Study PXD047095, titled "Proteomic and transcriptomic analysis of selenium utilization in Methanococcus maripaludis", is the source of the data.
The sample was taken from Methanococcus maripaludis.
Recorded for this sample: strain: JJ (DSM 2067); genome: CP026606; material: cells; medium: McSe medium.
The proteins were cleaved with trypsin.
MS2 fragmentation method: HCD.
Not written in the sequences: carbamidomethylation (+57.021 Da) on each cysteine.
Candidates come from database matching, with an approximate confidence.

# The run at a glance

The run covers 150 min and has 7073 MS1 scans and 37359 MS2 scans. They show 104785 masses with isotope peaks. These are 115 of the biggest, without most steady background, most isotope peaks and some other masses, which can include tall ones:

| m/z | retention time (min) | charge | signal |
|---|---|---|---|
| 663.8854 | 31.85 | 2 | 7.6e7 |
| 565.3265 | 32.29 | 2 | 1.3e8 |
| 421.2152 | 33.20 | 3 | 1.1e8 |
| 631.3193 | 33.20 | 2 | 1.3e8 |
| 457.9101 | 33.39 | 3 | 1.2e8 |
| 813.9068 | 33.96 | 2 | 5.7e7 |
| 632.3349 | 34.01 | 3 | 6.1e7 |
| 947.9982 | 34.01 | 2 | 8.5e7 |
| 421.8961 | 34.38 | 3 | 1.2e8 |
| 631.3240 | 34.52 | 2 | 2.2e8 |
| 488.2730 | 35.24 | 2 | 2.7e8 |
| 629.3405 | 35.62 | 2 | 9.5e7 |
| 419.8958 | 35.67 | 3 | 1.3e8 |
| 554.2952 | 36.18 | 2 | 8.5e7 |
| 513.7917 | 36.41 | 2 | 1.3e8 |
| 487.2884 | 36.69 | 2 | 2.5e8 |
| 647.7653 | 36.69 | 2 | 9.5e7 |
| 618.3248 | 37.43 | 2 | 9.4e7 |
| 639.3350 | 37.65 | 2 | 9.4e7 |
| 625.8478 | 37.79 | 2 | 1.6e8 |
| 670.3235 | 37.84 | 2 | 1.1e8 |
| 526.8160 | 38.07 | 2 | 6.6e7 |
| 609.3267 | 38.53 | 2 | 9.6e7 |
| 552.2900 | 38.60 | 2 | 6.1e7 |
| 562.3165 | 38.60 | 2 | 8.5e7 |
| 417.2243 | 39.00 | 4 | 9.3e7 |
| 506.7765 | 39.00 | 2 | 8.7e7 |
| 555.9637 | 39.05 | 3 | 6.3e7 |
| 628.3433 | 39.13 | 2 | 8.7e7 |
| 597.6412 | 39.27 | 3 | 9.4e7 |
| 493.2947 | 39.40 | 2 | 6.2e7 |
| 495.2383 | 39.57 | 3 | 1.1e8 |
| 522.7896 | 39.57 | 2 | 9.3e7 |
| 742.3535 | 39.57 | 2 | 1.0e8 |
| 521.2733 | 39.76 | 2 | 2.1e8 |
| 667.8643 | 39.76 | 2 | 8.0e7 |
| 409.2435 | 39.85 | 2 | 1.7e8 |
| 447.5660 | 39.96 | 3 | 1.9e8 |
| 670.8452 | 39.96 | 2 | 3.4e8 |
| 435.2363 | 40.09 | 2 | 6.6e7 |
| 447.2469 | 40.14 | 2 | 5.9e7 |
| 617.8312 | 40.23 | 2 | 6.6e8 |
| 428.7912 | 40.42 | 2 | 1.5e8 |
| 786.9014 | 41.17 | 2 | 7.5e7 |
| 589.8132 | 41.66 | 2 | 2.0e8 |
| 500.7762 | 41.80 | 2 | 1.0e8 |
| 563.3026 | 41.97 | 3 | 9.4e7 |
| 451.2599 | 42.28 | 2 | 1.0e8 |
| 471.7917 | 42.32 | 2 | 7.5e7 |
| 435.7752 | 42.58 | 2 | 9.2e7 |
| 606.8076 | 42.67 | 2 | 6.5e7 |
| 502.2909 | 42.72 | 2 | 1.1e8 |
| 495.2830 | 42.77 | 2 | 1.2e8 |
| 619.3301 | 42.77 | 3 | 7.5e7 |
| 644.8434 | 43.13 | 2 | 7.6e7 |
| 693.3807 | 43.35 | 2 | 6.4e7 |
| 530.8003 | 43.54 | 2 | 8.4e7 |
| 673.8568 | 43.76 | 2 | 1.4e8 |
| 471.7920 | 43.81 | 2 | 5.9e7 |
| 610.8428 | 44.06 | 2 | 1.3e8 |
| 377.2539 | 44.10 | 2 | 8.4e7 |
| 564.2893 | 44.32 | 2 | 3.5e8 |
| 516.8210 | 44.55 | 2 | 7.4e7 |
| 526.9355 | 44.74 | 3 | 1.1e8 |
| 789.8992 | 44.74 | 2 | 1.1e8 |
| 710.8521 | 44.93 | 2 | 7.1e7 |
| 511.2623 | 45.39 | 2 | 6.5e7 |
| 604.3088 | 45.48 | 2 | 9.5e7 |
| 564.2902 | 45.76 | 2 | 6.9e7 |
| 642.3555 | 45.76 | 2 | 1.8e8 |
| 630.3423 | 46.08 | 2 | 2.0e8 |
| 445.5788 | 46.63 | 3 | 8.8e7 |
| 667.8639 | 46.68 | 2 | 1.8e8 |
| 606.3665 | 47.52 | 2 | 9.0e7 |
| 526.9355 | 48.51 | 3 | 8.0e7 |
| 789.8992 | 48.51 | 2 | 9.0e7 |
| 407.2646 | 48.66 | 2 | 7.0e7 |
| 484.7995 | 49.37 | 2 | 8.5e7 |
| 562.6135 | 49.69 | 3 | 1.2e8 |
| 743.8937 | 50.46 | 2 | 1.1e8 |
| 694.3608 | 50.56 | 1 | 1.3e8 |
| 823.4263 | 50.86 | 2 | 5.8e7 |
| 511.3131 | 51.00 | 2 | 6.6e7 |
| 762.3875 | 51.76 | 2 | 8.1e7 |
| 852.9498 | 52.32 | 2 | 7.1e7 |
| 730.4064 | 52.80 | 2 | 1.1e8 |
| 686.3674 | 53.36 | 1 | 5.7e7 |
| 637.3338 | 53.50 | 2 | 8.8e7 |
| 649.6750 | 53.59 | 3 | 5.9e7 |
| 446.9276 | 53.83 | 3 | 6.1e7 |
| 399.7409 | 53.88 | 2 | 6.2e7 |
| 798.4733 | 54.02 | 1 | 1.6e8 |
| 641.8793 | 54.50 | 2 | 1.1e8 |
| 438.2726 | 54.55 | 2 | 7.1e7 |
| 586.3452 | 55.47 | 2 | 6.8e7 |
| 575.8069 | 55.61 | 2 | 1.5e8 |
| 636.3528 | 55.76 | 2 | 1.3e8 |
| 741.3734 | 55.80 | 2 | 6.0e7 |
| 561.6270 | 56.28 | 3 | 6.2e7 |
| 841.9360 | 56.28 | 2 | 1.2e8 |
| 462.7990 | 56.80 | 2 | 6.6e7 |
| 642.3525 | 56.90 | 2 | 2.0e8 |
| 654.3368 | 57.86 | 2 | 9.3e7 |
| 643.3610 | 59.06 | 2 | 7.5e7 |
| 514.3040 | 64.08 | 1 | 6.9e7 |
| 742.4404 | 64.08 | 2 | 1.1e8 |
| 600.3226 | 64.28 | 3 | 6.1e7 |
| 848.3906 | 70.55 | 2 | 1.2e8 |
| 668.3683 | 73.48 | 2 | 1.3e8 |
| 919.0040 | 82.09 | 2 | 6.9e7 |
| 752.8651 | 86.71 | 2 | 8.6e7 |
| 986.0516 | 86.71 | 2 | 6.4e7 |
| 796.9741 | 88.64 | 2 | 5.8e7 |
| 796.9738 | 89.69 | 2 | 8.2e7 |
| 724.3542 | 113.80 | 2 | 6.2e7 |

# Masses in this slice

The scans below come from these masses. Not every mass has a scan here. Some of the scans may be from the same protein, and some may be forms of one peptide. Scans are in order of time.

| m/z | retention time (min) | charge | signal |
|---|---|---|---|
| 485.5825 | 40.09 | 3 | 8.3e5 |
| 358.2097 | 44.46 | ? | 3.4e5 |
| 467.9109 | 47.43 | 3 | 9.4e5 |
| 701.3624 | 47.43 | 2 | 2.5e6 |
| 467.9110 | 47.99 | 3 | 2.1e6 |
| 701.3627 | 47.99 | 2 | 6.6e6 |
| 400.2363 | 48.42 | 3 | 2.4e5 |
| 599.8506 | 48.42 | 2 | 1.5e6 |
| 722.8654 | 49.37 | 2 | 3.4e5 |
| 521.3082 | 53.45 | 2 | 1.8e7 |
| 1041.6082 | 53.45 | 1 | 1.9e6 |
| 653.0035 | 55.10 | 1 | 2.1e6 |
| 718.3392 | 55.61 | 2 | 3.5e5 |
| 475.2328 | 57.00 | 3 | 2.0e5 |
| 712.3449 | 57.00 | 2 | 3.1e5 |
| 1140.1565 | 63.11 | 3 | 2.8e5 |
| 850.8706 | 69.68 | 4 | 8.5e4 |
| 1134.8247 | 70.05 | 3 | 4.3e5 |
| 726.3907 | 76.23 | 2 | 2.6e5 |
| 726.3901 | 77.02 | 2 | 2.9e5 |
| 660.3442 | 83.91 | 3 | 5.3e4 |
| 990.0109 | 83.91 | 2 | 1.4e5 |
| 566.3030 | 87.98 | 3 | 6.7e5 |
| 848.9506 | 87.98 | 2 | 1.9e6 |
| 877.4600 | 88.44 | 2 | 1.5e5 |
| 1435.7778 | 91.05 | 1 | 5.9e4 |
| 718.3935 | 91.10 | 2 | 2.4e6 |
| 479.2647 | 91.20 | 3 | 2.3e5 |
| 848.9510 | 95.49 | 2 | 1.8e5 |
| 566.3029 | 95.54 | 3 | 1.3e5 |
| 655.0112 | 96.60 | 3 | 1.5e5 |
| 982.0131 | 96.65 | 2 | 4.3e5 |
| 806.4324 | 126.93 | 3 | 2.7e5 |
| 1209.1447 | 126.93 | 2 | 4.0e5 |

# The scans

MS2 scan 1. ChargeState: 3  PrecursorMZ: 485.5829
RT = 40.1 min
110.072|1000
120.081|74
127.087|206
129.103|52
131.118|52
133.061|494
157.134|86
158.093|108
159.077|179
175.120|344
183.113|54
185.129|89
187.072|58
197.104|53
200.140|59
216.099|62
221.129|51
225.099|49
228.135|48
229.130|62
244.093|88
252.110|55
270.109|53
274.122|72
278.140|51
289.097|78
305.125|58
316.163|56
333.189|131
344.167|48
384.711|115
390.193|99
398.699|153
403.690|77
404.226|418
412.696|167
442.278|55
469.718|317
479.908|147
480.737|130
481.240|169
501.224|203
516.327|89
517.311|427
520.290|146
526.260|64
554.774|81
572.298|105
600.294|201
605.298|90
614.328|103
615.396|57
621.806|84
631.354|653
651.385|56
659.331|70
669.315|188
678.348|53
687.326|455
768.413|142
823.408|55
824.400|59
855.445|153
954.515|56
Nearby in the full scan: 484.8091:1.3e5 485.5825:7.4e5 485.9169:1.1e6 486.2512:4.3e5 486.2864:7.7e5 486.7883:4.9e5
Marked peaks: no ion series assigned
Match: unassigned

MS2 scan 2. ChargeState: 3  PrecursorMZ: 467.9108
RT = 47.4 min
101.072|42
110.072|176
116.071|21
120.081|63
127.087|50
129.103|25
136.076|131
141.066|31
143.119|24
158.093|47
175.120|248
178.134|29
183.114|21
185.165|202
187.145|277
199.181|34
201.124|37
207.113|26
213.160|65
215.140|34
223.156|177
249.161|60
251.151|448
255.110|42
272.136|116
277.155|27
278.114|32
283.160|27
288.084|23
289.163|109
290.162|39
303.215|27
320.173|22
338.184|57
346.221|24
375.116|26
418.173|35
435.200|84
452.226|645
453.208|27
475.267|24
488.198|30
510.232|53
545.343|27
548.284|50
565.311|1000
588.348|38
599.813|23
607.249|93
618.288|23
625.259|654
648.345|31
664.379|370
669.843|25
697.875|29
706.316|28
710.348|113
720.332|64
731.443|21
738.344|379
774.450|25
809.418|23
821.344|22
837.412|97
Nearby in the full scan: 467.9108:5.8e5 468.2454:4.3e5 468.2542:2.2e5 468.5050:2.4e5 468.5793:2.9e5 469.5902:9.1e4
Marked peaks:
Imm-H	110.072
Imm-Y	136.076
y1-NH3	158.093
y1	175.120
internal-LS-H2O	183.114
internal-IV-CO	185.165
internal-LS	201.124
internal-IV	213.160
a2	223.156
internal-LY-CO	249.161
b2	251.151
y2-NH3	272.136
internal-LY	277.155
internal-YN	278.114
y4++	283.160
internal-DGD	288.084
y2	289.163
b3-H2O	320.173
b3	338.184
internal-SDGD	375.116
b4-H2O	435.200
y3	452.226
b4	453.208
b5	510.232
y4-NH3	548.284
y4	565.311
b6-H2O	607.249
b6	625.259
y5	664.379
a7	710.348
b7-H2O	720.332
b7	738.344
a8	809.418
b8	837.412
Match: HLSDGDIVLYNR, high, 99%
Source protein: DNA-directed RNA polymerase subunit Rpo1N (rpoC_2, A0A2L1CBY2)

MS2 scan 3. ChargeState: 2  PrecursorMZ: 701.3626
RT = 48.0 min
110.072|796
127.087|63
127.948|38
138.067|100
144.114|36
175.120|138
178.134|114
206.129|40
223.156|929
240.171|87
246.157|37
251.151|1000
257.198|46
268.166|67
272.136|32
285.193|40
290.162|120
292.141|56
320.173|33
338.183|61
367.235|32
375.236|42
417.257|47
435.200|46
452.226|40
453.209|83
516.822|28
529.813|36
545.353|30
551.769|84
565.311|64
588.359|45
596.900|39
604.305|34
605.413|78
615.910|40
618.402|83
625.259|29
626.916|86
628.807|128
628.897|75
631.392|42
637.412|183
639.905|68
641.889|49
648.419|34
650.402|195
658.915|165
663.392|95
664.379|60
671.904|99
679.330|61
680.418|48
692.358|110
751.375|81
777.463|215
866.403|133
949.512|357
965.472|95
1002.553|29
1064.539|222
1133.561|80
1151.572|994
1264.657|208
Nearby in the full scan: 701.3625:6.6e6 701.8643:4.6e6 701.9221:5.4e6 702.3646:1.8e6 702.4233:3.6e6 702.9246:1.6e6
The same neutral mass as scan 2, at another charge. Shared peaks include that scan's b2, b3, b4, b6, y1, y3, y4 and y5.
Marked peaks:
Imm-H	110.072
y1	175.120
a2	223.156
b2	251.151
y2-NH3	272.136
b3-H2O	320.173
b3	338.183
b4-H2O	435.200
y3	452.226
b4	453.209
y4	565.311
b6	625.259
y5	664.379
p-H2O++	692.358
y6	777.463
y8	949.512
y9	1064.539
y10-H2O	1133.561
y10	1151.572
y11	1264.657
Match: HLSDGDIVLYNR, high, 99%
Source protein: DNA-directed RNA polymerase subunit Rpo1N (rpoC_2, A0A2L1CBY2)

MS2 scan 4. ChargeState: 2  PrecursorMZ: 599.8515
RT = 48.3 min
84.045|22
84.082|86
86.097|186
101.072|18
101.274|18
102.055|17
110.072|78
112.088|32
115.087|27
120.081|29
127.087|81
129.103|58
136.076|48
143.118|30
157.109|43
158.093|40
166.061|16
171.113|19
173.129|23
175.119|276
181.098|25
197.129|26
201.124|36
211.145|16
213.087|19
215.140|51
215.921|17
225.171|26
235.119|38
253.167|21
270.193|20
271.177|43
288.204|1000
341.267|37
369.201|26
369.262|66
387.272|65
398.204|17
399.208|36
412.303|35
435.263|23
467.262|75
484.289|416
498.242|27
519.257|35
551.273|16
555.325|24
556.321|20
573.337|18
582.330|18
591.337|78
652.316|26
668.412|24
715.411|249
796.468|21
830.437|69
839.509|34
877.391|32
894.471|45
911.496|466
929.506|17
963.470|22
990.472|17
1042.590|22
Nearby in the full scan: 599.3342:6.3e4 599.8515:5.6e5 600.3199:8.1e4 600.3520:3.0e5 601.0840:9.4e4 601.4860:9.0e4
Marked peaks:
Imm-Q-NH3	84.045
Imm-L/I	86.097
Imm-Q	101.072
Imm-R-NH3	112.088
y1-H2O	157.109
y1-NH3	158.093
y1	175.119
b2-NH3	253.167
b2	270.193
y2-NH3	271.177
y2	288.204
a3	341.267
b3	369.262
b4-NH3	467.262
b4	484.289
b5	555.325
p-NH3++	591.337
b6	668.412
y6	715.411
b7	796.468
y7	830.437
b8-NH3	894.471
b8	911.496
y8	929.506
y9	1042.590
Match: RLVN[+0.9840]ALQDIR, high, 99%
Source protein: DNA-directed RNA polymerase subunit Rpo1N (rpoC_2, A0A2L1CBY2)

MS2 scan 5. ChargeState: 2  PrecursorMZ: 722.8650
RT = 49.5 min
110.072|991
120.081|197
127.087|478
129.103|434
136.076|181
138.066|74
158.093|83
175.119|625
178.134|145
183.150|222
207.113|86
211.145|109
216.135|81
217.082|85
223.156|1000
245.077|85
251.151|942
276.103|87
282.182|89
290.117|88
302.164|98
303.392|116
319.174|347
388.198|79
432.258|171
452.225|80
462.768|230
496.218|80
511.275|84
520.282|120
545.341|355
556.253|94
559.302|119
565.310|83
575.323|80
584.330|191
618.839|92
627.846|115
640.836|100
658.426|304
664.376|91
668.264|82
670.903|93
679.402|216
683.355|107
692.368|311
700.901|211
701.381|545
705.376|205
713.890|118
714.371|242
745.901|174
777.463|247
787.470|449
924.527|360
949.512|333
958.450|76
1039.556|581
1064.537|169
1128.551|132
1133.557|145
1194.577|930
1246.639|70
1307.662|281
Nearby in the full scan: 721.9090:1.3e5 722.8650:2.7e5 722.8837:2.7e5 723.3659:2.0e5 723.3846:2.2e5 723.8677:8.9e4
Marked peaks: no ion series assigned
Match: not identified

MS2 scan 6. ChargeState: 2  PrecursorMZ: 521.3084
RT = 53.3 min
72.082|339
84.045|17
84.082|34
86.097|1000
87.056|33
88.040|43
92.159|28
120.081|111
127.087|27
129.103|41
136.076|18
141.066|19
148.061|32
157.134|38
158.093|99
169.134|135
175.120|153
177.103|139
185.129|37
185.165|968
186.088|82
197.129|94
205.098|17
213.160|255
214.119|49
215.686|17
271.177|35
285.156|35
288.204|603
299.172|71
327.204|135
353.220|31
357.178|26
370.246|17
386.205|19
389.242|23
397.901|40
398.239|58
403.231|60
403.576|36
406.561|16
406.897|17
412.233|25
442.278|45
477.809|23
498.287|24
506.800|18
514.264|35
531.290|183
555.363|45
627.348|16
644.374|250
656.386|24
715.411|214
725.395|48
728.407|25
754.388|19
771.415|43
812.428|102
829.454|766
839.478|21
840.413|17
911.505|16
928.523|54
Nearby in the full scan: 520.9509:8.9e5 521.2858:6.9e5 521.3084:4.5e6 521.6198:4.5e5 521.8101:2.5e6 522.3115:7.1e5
Compared with scan 4, the neutral mass is about 157.09 Da lighter. The peaks in common include that scan's y1, y2 and y6. Shifted by that mass: that scan's b4 to 327.204 (b3 here), b5 to 398.239 (b4 here).
Marked peaks:
Imm-V	72.082
Imm-Q-NH3	84.045
Imm-L/I	86.097
Imm-N	87.056
Imm-D	88.040
internal-AL-CO	157.134
y1-NH3	158.093
y1	175.120
internal-AL	185.129
a2	185.165
internal-NA	186.088
b2	213.160
internal-VN	214.119
y2-NH3	271.177
internal-VNA	285.156
y2	288.204
internal-NAL	299.172
b3	327.204
internal-LQD	357.178
a4	370.246
y3-NH3	386.205
b4	398.239
y3	403.231
y4-NH3	514.264
y4	531.290
y5-NH3	627.348
y5	644.374
y6	715.411
y7-NH3	812.428
y7	829.454
y8-NH3	911.505
y8	928.523
Match: LVNALQDIR, high, 99%
Source protein: DNA-directed RNA polymerase subunit Rpo1N (rpoC_2, A0A2L1CBY2)

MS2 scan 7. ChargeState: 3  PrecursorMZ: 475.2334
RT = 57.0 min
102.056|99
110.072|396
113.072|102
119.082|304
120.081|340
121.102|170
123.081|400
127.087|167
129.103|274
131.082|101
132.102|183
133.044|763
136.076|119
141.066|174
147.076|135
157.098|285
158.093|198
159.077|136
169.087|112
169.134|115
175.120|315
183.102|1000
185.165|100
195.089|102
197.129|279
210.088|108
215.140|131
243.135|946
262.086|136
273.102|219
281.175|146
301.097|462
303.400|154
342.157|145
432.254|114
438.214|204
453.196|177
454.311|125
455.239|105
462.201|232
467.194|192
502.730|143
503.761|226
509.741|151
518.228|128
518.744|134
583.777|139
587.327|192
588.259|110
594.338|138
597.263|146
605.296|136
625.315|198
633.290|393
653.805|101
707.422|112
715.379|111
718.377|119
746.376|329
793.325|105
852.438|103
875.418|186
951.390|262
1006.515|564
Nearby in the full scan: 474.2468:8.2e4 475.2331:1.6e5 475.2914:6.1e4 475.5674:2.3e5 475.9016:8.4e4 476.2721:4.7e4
Marked peaks:
Imm-E	102.056
Imm-H	110.072
Imm-F	120.081
a2	129.103
y1	132.102
Imm-C(cam)	133.044
b2	157.098
y2-H2O	243.135
internal-GHF	342.157
internal-FGHI	455.239
y9++	503.761
y10++	583.777
internal-PGHFGH	633.290
y12-H2O++	653.805
y6	715.379
y7	852.438
y9	1006.515
Match: VGTCPGHFGHIEL, high, 99%
Source protein: DNA-directed RNA polymerase subunit Rpo1N (rpoC_2, A0A2L1CBY2)

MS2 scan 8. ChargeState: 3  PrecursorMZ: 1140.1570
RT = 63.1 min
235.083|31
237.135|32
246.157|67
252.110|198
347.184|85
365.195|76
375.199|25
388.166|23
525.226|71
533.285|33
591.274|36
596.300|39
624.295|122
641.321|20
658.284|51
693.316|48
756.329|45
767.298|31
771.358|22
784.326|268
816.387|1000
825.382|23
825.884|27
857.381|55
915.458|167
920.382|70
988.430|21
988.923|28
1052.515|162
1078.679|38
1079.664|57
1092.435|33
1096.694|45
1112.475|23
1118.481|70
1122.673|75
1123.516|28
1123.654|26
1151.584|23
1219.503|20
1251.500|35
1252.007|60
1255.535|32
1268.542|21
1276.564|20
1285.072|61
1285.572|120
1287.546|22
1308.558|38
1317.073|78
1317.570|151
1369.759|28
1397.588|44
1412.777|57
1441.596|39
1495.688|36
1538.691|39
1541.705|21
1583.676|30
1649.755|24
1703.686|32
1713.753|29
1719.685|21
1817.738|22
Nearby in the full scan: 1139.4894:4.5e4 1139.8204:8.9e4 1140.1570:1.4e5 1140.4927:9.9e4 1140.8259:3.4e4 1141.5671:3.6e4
Marked peaks:
b2-NH3	235.083
internal-VH	237.135
y2	246.157
b2	252.110
b3-H2O	347.184
b3	365.195
y3	375.199
internal-NLC	388.166
b4	525.226
y5	591.274
a5	596.300
b5	624.295
internal-PPYNAD	658.284
a6	756.329
b6-NH3	767.298
y13++	771.358
b6	784.326
y7	816.387
y15-CH4SO++	825.382
y15-CH4SO++ isotope	825.884
y15++	857.381
y8	915.458
y17++	988.430
y17++ isotope	988.923
y9	1052.515
y10	1151.584
b21++	1251.500
b21++ isotope	1252.007
b10	1255.535
y22++	1268.542
y23-CH4SO++	1285.072
y23-CH4SO++ isotope	1285.572
b11-H2O	1308.558
y23++	1317.073
y23++ isotope	1317.570
b12	1441.596
y13	1541.705
y15-CH4SO	1649.755
b14	1703.686
y15	1713.753
Match: HNLCVCPPYNADFDGDEM[+15.9949]NVHVPQSEEAR via the M+2 peak, high, 99%
Source protein: DNA-directed RNA polymerase subunit Rpo1N (rpoC_2, A0A2L1CBY2)

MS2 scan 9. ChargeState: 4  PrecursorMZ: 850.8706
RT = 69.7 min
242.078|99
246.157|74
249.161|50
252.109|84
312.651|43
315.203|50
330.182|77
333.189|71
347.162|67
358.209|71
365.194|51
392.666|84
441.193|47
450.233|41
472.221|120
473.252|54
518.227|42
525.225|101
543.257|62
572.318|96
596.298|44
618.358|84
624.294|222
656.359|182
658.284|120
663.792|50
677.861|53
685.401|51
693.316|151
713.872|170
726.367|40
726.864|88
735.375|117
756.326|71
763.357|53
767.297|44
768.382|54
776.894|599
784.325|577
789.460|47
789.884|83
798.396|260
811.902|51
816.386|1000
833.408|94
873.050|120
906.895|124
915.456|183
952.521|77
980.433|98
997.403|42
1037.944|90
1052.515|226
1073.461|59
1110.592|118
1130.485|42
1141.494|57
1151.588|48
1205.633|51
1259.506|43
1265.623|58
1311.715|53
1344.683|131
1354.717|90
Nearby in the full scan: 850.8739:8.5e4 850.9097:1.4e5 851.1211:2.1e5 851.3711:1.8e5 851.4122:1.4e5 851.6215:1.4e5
Marked peaks:
y2	246.157
b2	252.109
b5++	312.651
b3	365.194
b6++	392.666
b7++	441.193
internal-PPYN	472.221
b4	525.225
internal-PPYNA	543.257
a5	596.298
b5	624.294
internal-PPYNAD	658.284
b11++	663.792
a6	756.326
y13++	763.357
b6-NH3	767.297
b6	784.325
y7	816.386
y23+++	873.050
y16++	906.895
y8	915.456
y17++	980.433
y18++	1037.944
y9	1052.515
y19++	1073.461
y20++	1130.485
b9	1141.494
y10	1151.588
y11	1265.623
Match: HNLCVCPPYNADFDGDEMNVHVPQSEEAR, high, 99%
Source protein: DNA-directed RNA polymerase subunit Rpo1N (rpoC_2, A0A2L1CBY2)

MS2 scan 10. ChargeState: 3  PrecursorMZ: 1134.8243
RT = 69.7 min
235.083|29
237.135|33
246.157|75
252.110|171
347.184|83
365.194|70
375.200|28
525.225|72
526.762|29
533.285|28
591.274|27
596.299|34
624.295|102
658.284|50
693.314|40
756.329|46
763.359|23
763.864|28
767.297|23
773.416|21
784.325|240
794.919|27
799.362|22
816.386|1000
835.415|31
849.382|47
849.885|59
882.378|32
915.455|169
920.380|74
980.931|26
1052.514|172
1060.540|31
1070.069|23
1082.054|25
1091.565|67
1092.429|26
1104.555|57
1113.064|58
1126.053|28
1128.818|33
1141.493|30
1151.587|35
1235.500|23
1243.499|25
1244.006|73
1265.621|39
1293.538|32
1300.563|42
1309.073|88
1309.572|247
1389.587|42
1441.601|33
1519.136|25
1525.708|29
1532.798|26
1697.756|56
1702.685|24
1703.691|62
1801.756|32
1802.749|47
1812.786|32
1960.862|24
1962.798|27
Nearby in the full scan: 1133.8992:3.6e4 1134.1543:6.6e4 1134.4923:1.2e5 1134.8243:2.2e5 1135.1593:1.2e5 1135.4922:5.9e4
Marked peaks:
b2-NH3	235.083
internal-VH	237.135
y2	246.157
b2	252.110
b3-H2O	347.184
b3	365.194
y3	375.200
b4	525.225
y9++	526.762
y5	591.274
a5	596.299
b5	624.295
internal-PPYNAD	658.284
a6	756.329
y13++	763.359
y13++ isotope	763.864
b6-NH3	767.297
b6	784.325
y7-NH3	799.362
y7	816.386
y15++	849.382
y15++ isotope	849.885
y8	915.455
y9	1052.514
b9	1141.493
y10	1151.587
b21++	1243.499
b21++ isotope	1244.006
y11	1265.621
y23-NH3++	1300.563
y23++	1309.073
y23++ isotope	1309.572
b12	1441.601
y13	1525.708
y15	1697.756
b14	1703.691
y16	1812.786
Match: HNLCVCPPYNADFDGDEMNVHVPQSEEAR via the M+2 peak, high, 98%
Source protein: DNA-directed RNA polymerase subunit Rpo1N (rpoC_2, A0A2L1CBY2)

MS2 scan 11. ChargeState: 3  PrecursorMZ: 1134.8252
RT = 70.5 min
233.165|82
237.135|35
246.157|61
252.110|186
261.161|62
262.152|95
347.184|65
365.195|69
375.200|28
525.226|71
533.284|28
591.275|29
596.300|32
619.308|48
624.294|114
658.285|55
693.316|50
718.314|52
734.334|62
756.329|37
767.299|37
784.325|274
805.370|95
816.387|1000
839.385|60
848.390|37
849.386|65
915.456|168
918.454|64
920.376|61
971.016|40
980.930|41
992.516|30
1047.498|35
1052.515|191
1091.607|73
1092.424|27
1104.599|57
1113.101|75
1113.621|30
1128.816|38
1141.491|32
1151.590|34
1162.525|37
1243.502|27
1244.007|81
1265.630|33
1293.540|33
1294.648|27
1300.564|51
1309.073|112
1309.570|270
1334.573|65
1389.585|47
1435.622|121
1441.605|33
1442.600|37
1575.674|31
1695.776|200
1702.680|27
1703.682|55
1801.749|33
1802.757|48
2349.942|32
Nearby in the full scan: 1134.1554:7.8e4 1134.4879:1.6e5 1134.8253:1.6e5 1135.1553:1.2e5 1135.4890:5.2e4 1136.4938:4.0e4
Marked peaks:
internal-VH	237.135
y2	246.157
b2	252.110
b3-H2O	347.184
b3	365.195
y3	375.200
b4	525.226
y5	591.275
a5	596.300
b5	624.294
internal-PPYNAD	658.285
a6	756.329
b6-NH3	767.299
b6	784.325
y7	816.387
y15++	849.386
y8	915.456
y9	1052.515
b9	1141.491
y10	1151.590
b21++	1243.502
b21++ isotope	1244.007
y11	1265.630
y23-NH3++	1300.564
y23++	1309.073
y23++ isotope	1309.570
b12	1441.605
b12 isotope	1442.600
Match: HNLCVCPPYNADFDGDEMNVHVPQSEEAR via the M+2 peak, fairly high, 90%; else HNLCVCPPYN[+0.9840]ADFDGDEMNVHVPQSEEAR via the M+1 peak, very low, 5%
Source protein: DNA-directed RNA polymerase subunit Rpo1N (rpoC_2, A0A2L1CBY2)

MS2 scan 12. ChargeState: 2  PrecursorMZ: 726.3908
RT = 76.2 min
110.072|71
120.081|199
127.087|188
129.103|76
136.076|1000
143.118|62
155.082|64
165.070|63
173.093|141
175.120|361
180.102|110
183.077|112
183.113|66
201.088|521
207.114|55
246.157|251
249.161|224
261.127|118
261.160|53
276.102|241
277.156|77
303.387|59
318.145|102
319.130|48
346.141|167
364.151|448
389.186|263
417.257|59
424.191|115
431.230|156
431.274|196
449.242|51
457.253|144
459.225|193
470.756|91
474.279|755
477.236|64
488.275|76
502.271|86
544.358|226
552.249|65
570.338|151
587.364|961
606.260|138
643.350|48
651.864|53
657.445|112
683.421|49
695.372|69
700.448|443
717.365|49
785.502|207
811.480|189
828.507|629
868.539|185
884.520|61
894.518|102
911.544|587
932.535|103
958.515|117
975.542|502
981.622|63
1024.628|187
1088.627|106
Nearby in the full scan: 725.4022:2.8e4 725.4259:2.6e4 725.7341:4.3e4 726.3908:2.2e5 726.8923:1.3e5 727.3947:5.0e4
Marked peaks:
Imm-Y	136.076
a2	173.093
y1	175.120
b2-H2O	183.077
b2	201.088
y2	246.157
internal-YI-CO	249.161
internal-IM[+15.9949]	261.127
internal-M[+15.9949]Q	276.102
internal-YI	277.156
b3-H2O	346.141
b3	364.151
internal-IM[+15.9949]Q	389.186
y3	417.257
internal-YIM[+15.9949]	424.191
a4	449.242
y4-NH3	457.253
b4-H2O	459.225
y4	474.279
b4	477.236
y8++	488.275
internal-IM[+15.9949]QI	502.271
internal-YIM[+15.9949]Q	552.249
y5-NH3	570.338
y5	587.364
b5-H2O	606.260
y6-NH3	683.421
y6	700.448
y7-NH3	811.480
y7	828.507
y8-CH4SO	911.544
y8-NH3	958.515
y8	975.542
y9-CH4SO	1024.628
y9	1088.627
Match: EAYIM[+15.9949]QILGK[+43.0058]AR, fairly high, 90%
Source protein: DNA-directed RNA polymerase subunit Rpo1N (rpoC_2, A0A2L1CBY2)

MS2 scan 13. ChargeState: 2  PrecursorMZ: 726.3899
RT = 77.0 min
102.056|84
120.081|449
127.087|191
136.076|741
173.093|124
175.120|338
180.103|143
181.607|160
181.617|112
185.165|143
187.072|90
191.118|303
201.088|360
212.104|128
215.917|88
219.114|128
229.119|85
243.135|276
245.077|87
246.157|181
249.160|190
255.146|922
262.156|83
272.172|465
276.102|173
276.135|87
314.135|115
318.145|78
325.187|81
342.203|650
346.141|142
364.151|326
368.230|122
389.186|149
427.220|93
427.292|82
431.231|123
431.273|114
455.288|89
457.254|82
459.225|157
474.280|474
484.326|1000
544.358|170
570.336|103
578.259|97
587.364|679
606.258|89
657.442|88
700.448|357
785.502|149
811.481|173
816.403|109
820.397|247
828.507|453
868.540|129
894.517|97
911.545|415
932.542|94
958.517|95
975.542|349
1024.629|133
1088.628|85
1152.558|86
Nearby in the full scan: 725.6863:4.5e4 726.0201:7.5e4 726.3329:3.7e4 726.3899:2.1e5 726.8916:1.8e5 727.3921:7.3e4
Same precursor as scan 12. The peaks in common include scan 12's y1, y2, y4, y5, y6, y7, y8 and y9.
Marked peaks:
a1	102.056
Imm-Y	136.076
a2	173.093
y1	175.120
b2	201.088
y2	246.157
b3-H2O	346.141
b3	364.151
internal-IM[+15.9949]Q	389.186
y4-NH3	457.254
b4-H2O	459.225
y4	474.280
y5-NH3	570.336
y5	587.364
b5-H2O	606.258
y6	700.448
y7-NH3	811.481
y7	828.507
y8-CH4SO	911.545
y8-NH3	958.517
y8	975.542
y9-CH4SO	1024.629
y9	1088.628
Match: EAYIM[+15.9949]QILGK[+43.0058]AR, fairly high, 90%
Source protein: DNA-directed RNA polymerase subunit Rpo1N (rpoC_2, A0A2L1CBY2)

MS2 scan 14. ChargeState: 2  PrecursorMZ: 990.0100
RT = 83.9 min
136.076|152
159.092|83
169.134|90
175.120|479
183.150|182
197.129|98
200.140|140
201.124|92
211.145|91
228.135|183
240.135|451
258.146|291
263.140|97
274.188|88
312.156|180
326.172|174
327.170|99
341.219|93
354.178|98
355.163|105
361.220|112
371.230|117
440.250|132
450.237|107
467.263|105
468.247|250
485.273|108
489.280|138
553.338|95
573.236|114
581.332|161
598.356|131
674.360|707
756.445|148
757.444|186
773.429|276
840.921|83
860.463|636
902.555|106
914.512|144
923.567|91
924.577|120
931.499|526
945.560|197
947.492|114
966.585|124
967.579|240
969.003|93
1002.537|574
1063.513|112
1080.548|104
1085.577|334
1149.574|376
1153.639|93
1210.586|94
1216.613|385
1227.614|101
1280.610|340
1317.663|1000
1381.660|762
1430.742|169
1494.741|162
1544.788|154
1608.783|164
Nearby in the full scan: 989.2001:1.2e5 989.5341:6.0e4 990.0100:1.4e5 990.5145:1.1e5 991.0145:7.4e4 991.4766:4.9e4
Marked peaks:
y1	175.120
internal-LN-CO	200.140
internal-SL	201.124
internal-LN	228.135
b3-H2O	240.135
b3	258.146
y2	274.188
internal-LLN	341.219
y3	361.220
b4	371.230
b5-H2O	467.263
b5-NH3	468.247
b5	485.273
y4	489.280
b6-NH3	581.332
b6	598.356
y6	674.360
y7	773.429
y8	860.463
y9	931.499
y10	1002.537
y11-CH4SO	1085.577
y11	1149.574
y12-CH4SO	1216.613
y12	1280.610
y13-CH4SO	1317.663
y13	1381.660
y14-CH4SO	1430.742
y14	1494.741
y15-CH4SO	1544.788
y15	1608.783
Match: GSLLNITMM[+15.9949]AASVGQQSVR, high, 99%
Source protein: DNA-directed RNA polymerase subunit Rpo1N (rpoC_2, A0A2L1CBY2)

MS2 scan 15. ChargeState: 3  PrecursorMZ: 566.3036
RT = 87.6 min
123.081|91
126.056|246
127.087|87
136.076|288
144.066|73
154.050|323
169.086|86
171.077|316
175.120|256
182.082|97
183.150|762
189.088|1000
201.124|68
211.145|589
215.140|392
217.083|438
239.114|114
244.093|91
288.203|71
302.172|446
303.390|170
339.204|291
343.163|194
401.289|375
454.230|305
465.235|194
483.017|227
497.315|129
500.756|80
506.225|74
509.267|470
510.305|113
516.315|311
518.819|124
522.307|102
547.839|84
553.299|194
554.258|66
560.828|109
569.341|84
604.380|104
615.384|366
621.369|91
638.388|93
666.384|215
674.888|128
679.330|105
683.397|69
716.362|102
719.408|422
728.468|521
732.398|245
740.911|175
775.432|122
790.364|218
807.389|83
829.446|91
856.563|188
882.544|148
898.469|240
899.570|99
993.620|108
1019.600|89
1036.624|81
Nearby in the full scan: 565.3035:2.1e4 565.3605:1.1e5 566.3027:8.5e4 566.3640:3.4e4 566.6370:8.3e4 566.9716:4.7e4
Marked peaks:
y1	175.120
a2	189.088
b2	217.083
y2	288.203
y3	401.289
y8-NH3++	510.305
y4	516.315
y8++	518.819
y9-NH3++	560.828
y9++	569.341
y5	615.384
y11-NH3++	674.888
y11++	683.397
y6	728.468
y12-NH3++	732.398
y12++	740.911
y7-NH3	882.544
y7	899.570
y8-NH3	1019.600
y8	1036.624
Match: SEDDLTHK[+43.0058]LVDIIR, medium, 75%
Source protein: DNA-directed RNA polymerase subunit Rpo1N (rpoC_2, A0A2L1CBY2), if the peptide is right

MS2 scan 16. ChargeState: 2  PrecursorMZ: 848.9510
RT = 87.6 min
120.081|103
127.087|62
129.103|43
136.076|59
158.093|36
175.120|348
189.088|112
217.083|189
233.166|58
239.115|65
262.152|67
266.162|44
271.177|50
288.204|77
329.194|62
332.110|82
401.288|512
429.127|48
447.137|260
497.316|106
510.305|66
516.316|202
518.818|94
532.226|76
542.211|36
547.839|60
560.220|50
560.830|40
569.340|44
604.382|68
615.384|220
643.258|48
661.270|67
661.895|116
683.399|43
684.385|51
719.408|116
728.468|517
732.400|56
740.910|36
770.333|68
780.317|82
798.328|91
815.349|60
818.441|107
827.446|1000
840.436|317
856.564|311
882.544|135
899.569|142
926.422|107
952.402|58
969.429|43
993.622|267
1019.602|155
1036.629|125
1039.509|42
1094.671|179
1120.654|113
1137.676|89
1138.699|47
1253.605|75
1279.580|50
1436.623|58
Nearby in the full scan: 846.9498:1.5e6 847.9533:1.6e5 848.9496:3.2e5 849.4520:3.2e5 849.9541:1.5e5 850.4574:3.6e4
Marked peaks:
y1-NH3	158.093
y1	175.120
a2	189.088
b2	217.083
internal-TH	239.115
y2-NH3	271.177
y2	288.204
b3	332.110
y3	401.288
b4-H2O	429.127
b4	447.137
y8-NH3++	510.305
y4	516.316
y8++	518.818
a5	532.226
b5-H2O	542.211
b5	560.220
y9-NH3++	560.830
y9++	569.340
y5	615.384
b6-H2O	643.258
b6	661.270
y11++	683.399
y6	728.468
y12-NH3++	732.400
y12++	740.910
a7	770.333
b7-H2O	780.317
b7	798.328
p-NH3++	840.436
y7-NH3	882.544
y7	899.569
b8-NH3	952.402
b8	969.429
y8-NH3	1019.602
y8	1036.629
y9-NH3	1120.654
y9	1137.676
b11-NH3	1279.580
Match: SEDDLTHK[+43.0058]LVDIIR, fairly high, 90%
Source protein: DNA-directed RNA polymerase subunit Rpo1N (rpoC_2, A0A2L1CBY2)

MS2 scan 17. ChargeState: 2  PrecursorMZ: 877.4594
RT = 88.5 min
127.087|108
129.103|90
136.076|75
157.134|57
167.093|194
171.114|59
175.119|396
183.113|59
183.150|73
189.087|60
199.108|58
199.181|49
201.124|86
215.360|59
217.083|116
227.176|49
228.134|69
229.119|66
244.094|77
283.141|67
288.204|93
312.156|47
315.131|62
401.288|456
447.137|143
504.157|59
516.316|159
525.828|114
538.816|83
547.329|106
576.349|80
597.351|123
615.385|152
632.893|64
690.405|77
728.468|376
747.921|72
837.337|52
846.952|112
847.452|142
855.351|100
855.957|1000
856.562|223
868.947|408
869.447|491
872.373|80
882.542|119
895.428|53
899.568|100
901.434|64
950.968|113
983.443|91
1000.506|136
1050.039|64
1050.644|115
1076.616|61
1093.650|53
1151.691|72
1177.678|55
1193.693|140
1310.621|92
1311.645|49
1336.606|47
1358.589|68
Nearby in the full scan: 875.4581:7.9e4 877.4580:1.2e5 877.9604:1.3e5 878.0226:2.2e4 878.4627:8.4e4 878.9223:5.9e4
Marked peaks:
y1	175.119
a2	189.087
b2	217.083
y2	288.204
y3	401.288
b4	447.137
y4	516.316
y8-NH3++	538.816
y8++	547.329
y5	615.385
y6	728.468
p-NH3++	868.947
p-NH3++ isotope	869.447
y8-NH3	1076.616
y8	1093.650
b11-NH3	1336.606
Match: SEDDLTHK[+100.0160]LVDIIR, low, 40%
Source protein: DNA-directed RNA polymerase subunit Rpo1N (rpoC_2, A0A2L1CBY2), if the peptide is right

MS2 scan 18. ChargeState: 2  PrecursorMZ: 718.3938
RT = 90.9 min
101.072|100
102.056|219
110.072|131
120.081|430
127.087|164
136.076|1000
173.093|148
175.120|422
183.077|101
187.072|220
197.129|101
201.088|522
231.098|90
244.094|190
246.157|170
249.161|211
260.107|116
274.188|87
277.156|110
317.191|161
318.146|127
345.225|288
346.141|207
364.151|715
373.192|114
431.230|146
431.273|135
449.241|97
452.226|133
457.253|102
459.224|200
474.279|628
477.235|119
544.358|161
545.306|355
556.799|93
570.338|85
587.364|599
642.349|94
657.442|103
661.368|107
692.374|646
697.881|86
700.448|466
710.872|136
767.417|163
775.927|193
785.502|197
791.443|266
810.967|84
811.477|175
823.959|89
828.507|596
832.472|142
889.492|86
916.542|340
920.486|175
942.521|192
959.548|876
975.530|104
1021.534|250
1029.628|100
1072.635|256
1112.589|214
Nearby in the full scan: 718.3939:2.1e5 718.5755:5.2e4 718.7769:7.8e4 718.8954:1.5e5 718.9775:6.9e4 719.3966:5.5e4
Relative to scan 13, this peptide measures about 15.99 Da lighter. The peaks in common include scan 13's b2, b3, y1, y2, y4, y5, y6 and y7. Moved by the same mass: scan 13's y8 to 959.548, y9 to 1072.635.
Marked peaks:
Imm-Q	101.072
a1	102.056
Imm-Y	136.076
a2	173.093
y1	175.120
b2-H2O	183.077
b2	201.088
y2	246.157
internal-YI-CO	249.161
internal-MQ	260.107
internal-YI	277.156
b3-H2O	346.141
b3	364.151
internal-IMQ	373.192
a4	449.241
y4-NH3	457.253
b4-H2O	459.224
y4	474.279
b4	477.235
y5-NH3	570.338
y5	587.364
y6	700.448
y7-NH3	811.477
y7	828.507
y8-NH3	942.521
y8	959.548
y9	1072.635
Match: EAYIMQILGK[+43.0058]AR, fairly high, 90%
Source protein: DNA-directed RNA polymerase subunit Rpo1N (rpoC_2, A0A2L1CBY2)

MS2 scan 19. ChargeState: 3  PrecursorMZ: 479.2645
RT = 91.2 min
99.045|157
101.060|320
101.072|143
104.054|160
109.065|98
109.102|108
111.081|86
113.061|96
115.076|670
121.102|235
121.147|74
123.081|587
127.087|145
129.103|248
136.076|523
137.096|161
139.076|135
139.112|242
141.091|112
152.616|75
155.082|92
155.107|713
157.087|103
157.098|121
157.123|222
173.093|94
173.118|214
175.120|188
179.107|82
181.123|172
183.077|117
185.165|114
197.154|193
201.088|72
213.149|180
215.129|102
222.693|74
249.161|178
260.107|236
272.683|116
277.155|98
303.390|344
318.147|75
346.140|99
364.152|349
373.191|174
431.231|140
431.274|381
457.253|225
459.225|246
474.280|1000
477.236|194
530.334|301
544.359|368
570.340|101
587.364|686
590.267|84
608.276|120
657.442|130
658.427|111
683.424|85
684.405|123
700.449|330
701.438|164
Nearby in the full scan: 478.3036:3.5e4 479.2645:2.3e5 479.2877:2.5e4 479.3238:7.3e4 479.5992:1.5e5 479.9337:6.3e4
The same neutral mass as scan 18, at another charge and at about the same time. Recurring here: scan 18's b2, b3, b4, y1, y4, y5 and y6.
Marked peaks:
Imm-Q	101.072
Imm-M	104.054
Imm-Y	136.076
a2	173.093
y1	175.120
b2-H2O	183.077
b2	201.088
b3-H2O	346.140
b3	364.152
internal-IMQ	373.191
y4-NH3	457.253
b4-H2O	459.225
y4	474.280
b4	477.236
y5-NH3	570.340
y5	587.364
b5-H2O	590.267
b5	608.276
y6-NH3	683.424
y6	700.449
Match: EAYIMQILGK[+43.0058]AR, fairly high, 90%
Source protein: DNA-directed RNA polymerase subunit Rpo1N (rpoC_2, A0A2L1CBY2)

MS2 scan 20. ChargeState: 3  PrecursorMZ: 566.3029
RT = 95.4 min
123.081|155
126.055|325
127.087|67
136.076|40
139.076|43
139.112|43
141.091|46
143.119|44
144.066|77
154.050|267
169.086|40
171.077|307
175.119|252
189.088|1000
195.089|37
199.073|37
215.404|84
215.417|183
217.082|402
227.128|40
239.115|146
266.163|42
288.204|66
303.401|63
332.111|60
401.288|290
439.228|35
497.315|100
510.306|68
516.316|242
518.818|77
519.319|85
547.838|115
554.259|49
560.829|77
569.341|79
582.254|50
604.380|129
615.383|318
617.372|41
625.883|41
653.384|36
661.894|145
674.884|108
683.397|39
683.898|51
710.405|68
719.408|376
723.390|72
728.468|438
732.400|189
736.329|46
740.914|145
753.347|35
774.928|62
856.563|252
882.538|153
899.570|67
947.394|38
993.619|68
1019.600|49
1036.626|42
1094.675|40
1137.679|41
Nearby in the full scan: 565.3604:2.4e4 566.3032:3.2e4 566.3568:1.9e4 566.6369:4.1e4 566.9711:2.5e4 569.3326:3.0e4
Same neutral mass as scan 16, in a different charge state, but 8 min later. The peaks in common include scan 16's y6, y7, y8, y8++, y9, y9++, y11++ and y12++.
Marked peaks:
y1	175.119
a2	189.088
b2-H2O	199.073
b2	217.082
internal-TH	239.115
y2	288.204
b3	332.111
y3	401.288
y8-NH3++	510.306
y4	516.316
y8++	518.818
y8++ isotope	519.319
y9-NH3++	560.829
y9++	569.341
y5	615.383
y10-NH3++	617.372
y10++	625.883
y11-NH3++	674.884
y11++	683.397
y11++ isotope	683.898
y6	728.468
y12-NH3++	732.400
y12++	740.914
y7-NH3	882.538
y7	899.570
y8-NH3	1019.600
y8	1036.626
y9	1137.679
Match: SEDDLTHK[+43.0058]LVDIIR, fairly high, 85%
Source protein: DNA-directed RNA polymerase subunit Rpo1N (rpoC_2, A0A2L1CBY2)

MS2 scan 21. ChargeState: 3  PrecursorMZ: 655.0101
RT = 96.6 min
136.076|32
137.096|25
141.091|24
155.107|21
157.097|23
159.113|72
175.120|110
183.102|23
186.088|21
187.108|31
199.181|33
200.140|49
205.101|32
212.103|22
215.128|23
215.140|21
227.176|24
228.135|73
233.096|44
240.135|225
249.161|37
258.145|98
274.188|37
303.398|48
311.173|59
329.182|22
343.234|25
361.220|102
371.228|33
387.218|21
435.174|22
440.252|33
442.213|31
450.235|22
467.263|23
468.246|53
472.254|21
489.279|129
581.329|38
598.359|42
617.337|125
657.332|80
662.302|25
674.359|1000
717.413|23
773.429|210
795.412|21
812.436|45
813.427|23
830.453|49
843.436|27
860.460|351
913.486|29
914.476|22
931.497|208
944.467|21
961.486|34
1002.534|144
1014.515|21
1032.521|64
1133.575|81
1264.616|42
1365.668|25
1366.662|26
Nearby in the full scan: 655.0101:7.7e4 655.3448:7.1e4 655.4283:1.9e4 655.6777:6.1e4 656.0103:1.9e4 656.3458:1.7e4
Against scan 14, this peptide measures about 16.00 Da lighter. Recurring here: that scan's y2, y3, y4, y6, y7, y8, y9 and y10. Moved by the same mass: that scan's y11 to 1133.575, y12 to 1264.616, y13 to 1365.668.
Marked peaks:
internal-VG	157.097
internal-SV-CO	159.113
y1	175.120
internal-GQ	186.088
internal-SV	187.108
internal-LL-CO	199.181
internal-LN-CO	200.140
internal-TM-CO	205.101
internal-IT	215.140
internal-LL	227.176
internal-LN	228.135
internal-TM	233.096
b3-H2O	240.135
b3	258.145
y2	274.188
internal-NIT-H2O	311.173
internal-NIT	329.182
a4	343.234
y3	361.220
b4	371.228
y7++	387.218
internal-TMMA	435.174
b5-H2O	467.263
b5-NH3	468.246
y4-NH3	472.254
y4	489.279
b6-NH3	581.329
b6	598.359
y5	617.337
y6-NH3	657.332
y6	674.359
y7	773.429
b8-H2O	812.436
b8	830.453
y8-NH3	843.436
y8	860.460
y9-H2O	913.486
y9-NH3	914.476
y9	931.497
b9-NH3	944.467
b9	961.486
y10	1002.534
b10-H2O	1014.515
b10	1032.521
y11	1133.575
y12	1264.616
y13	1365.668
y13 isotope	1366.662
Match: GSLLNITMMAASVGQQSVR, high, 99%
Source protein: DNA-directed RNA polymerase subunit Rpo1N (rpoC_2, A0A2L1CBY2)

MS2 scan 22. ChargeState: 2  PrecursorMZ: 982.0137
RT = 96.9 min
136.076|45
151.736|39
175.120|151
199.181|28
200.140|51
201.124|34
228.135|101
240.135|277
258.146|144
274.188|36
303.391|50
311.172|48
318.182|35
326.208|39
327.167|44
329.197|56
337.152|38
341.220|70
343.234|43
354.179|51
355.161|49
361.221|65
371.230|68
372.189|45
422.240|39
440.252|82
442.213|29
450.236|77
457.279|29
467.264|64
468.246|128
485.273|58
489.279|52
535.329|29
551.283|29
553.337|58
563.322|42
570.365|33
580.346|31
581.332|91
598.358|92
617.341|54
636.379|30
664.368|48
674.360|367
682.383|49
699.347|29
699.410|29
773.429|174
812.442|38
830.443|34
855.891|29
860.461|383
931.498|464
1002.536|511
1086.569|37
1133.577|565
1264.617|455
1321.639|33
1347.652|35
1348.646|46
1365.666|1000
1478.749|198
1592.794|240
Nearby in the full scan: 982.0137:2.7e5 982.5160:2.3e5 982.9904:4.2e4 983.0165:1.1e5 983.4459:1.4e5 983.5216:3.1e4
The same neutral mass as scan 21, in a different charge state and at about the same time. Recurring here: scan 21's y6, y7, y8, y9, y10, y11, y12 and y13.
Marked peaks:
y1	175.120
internal-LN-CO	200.140
internal-SL	201.124
internal-LN	228.135
b3-H2O	240.135
b3	258.146
y2	274.188
internal-LLN	341.220
a4	343.234
y3	361.221
b4	371.230
internal-SVGQ	372.189
a5	457.279
b5-H2O	467.264
b5-NH3	468.246
b5	485.273
y4	489.279
a6	570.365
b6-H2O	580.346
b6-NH3	581.332
b6	598.358
y5	617.341
y6	674.360
b7-NH3	682.383
b7	699.410
y7	773.429
b8-H2O	812.442
b8	830.443
y8	860.461
y9	931.498
y10	1002.536
y11	1133.577
y12	1264.617
y13-H2O	1347.652
y13-NH3	1348.646
y13	1365.666
y14	1478.749
y15	1592.794
Match: GSLLNITMMAASVGQQSVR, high, 99%
Source protein: DNA-directed RNA polymerase subunit Rpo1N (rpoC_2, A0A2L1CBY2)

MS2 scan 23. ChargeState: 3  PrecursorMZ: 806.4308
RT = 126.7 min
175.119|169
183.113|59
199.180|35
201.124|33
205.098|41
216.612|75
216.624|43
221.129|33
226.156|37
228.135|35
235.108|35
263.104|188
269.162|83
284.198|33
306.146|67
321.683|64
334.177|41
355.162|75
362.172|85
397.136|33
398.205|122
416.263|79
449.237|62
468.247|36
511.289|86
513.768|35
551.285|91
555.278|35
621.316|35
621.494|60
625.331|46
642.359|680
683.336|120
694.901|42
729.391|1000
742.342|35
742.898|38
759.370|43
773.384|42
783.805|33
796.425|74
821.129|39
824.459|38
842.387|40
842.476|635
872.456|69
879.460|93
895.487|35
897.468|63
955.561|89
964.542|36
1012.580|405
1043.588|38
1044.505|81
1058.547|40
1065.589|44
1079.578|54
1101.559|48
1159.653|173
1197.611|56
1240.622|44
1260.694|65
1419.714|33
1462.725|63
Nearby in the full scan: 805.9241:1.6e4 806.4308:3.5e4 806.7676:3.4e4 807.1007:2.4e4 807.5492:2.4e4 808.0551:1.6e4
Marked peaks:
y1	175.119
internal-LS-H2O	183.113
internal-LS	201.124
internal-FG	205.098
a2	235.108
b2	263.104
internal-PK[+43.0058]	269.162
internal-GLL	284.198
internal-TFG	306.146
y5++	321.683
a3	334.177
internal-PEQ	355.162
b3	362.172
internal-PK[+43.0058]E	398.205
y3	416.263
internal-PEQI	468.247
internal-PK[+43.0058]EI	511.289
y5-NH3	625.331
y5	642.359
internal-PK[+43.0058]EIGD	683.336
y6	729.391
b6-NH3	742.342
b6	759.370
y7-H2O	824.459
y7	842.476
b7	872.456
b16-H2O++	879.460
y8	955.561
y9	1012.580
b9	1044.505
y10	1159.653
b11-H2O	1240.622
y11	1260.694
b13	1462.725
Match: FDVPK[+43.0058]EIGDITFGLLSPEQIR, fairly high, 90%
Source protein: DNA-directed RNA polymerase subunit Rpo1N (rpoC_2, A0A2L1CBY2)

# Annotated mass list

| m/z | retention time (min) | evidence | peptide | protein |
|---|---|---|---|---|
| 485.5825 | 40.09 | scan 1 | not assigned | - |
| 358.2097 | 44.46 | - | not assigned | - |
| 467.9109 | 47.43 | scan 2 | HLSDGDIVLYNR | DNA-directed RNA polymerase subunit Rpo1N (A0A2L1CBY2) |
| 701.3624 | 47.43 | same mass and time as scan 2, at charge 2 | HLSDGDIVLYNR | DNA-directed RNA polymerase subunit Rpo1N (A0A2L1CBY2) |
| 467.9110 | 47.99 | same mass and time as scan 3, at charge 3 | HLSDGDIVLYNR | DNA-directed RNA polymerase subunit Rpo1N (A0A2L1CBY2) |
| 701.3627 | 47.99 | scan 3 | HLSDGDIVLYNR | DNA-directed RNA polymerase subunit Rpo1N (A0A2L1CBY2) |
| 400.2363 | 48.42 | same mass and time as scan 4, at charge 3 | RLVN[+0.9840]ALQDIR | DNA-directed RNA polymerase subunit Rpo1N (A0A2L1CBY2) |
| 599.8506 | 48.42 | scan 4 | RLVN[+0.9840]ALQDIR | DNA-directed RNA polymerase subunit Rpo1N (A0A2L1CBY2) |
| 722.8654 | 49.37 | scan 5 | not assigned | - |
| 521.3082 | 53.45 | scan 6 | LVNALQDIR | DNA-directed RNA polymerase subunit Rpo1N (A0A2L1CBY2) |
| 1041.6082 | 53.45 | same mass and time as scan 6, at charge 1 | LVNALQDIR | DNA-directed RNA polymerase subunit Rpo1N (A0A2L1CBY2) |
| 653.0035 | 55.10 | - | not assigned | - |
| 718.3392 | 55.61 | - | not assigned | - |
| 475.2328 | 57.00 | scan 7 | VGTCPGHFGHIEL | DNA-directed RNA polymerase subunit Rpo1N (A0A2L1CBY2) |
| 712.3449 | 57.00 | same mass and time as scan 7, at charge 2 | VGTCPGHFGHIEL | DNA-directed RNA polymerase subunit Rpo1N (A0A2L1CBY2) |
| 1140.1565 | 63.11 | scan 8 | HNLCVCPPYNADFDGDEM[+15.9949]NVHVPQSEEAR via the M+2 peak | DNA-directed RNA polymerase subunit Rpo1N (A0A2L1CBY2) |
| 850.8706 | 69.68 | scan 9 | HNLCVCPPYNADFDGDEMNVHVPQSEEAR | DNA-directed RNA polymerase subunit Rpo1N (A0A2L1CBY2) |
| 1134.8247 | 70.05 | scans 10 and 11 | HNLCVCPPYNADFDGDEMNVHVPQSEEAR via the M+2 peak | DNA-directed RNA polymerase subunit Rpo1N (A0A2L1CBY2) |
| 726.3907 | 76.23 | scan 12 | EAYIM[+15.9949]QILGK[+43.0058]AR | DNA-directed RNA polymerase subunit Rpo1N (A0A2L1CBY2) |
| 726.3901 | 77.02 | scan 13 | EAYIM[+15.9949]QILGK[+43.0058]AR | DNA-directed RNA polymerase subunit Rpo1N (A0A2L1CBY2) |
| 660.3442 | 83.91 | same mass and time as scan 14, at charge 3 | GSLLNITMM[+15.9949]AASVGQQSVR | DNA-directed RNA polymerase subunit Rpo1N (A0A2L1CBY2) |
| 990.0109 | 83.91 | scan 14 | GSLLNITMM[+15.9949]AASVGQQSVR | DNA-directed RNA polymerase subunit Rpo1N (A0A2L1CBY2) |
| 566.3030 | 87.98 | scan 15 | SEDDLTHK[+43.0058]LVDIIR (uncertain) | DNA-directed RNA polymerase subunit Rpo1N (A0A2L1CBY2), if the peptide is right |
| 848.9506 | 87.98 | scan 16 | SEDDLTHK[+43.0058]LVDIIR | DNA-directed RNA polymerase subunit Rpo1N (A0A2L1CBY2) |
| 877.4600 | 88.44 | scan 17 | SEDDLTHK[+100.0160]LVDIIR (only a guess) | DNA-directed RNA polymerase subunit Rpo1N (A0A2L1CBY2), if the peptide is right |
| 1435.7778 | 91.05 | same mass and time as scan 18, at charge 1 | EAYIMQILGK[+43.0058]AR | DNA-directed RNA polymerase subunit Rpo1N (A0A2L1CBY2) |
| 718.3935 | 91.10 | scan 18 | EAYIMQILGK[+43.0058]AR | DNA-directed RNA polymerase subunit Rpo1N (A0A2L1CBY2) |
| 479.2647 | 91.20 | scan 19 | EAYIMQILGK[+43.0058]AR | DNA-directed RNA polymerase subunit Rpo1N (A0A2L1CBY2) |
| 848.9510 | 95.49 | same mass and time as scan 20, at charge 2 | SEDDLTHK[+43.0058]LVDIIR | DNA-directed RNA polymerase subunit Rpo1N (A0A2L1CBY2) |
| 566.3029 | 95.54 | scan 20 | SEDDLTHK[+43.0058]LVDIIR | DNA-directed RNA polymerase subunit Rpo1N (A0A2L1CBY2) |
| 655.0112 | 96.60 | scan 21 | GSLLNITMMAASVGQQSVR | DNA-directed RNA polymerase subunit Rpo1N (A0A2L1CBY2) |
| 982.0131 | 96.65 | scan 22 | GSLLNITMMAASVGQQSVR | DNA-directed RNA polymerase subunit Rpo1N (A0A2L1CBY2) |
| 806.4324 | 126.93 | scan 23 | FDVPK[+43.0058]EIGDITFGLLSPEQIR | DNA-directed RNA polymerase subunit Rpo1N (A0A2L1CBY2) |
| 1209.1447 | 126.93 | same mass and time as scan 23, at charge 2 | FDVPK[+43.0058]EIGDITFGLLSPEQIR | DNA-directed RNA polymerase subunit Rpo1N (A0A2L1CBY2) |

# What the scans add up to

- Scans 2, 3, 4, 6, 7, 8, 9, 10, 11, 12, 13, 14, 16, 18, 19, 20, 21, 22 and 23: 9 peptides of DNA-directed RNA polymerase subunit Rpo1N (rpoC_2, A0A2L1CBY2). These scans cover residues 4-24, 69-81, 234-247, 420-431, 455-483, 705-716, 743-761 and 830-839 of its 937 residues. Scans 15 and 17 may belong here too.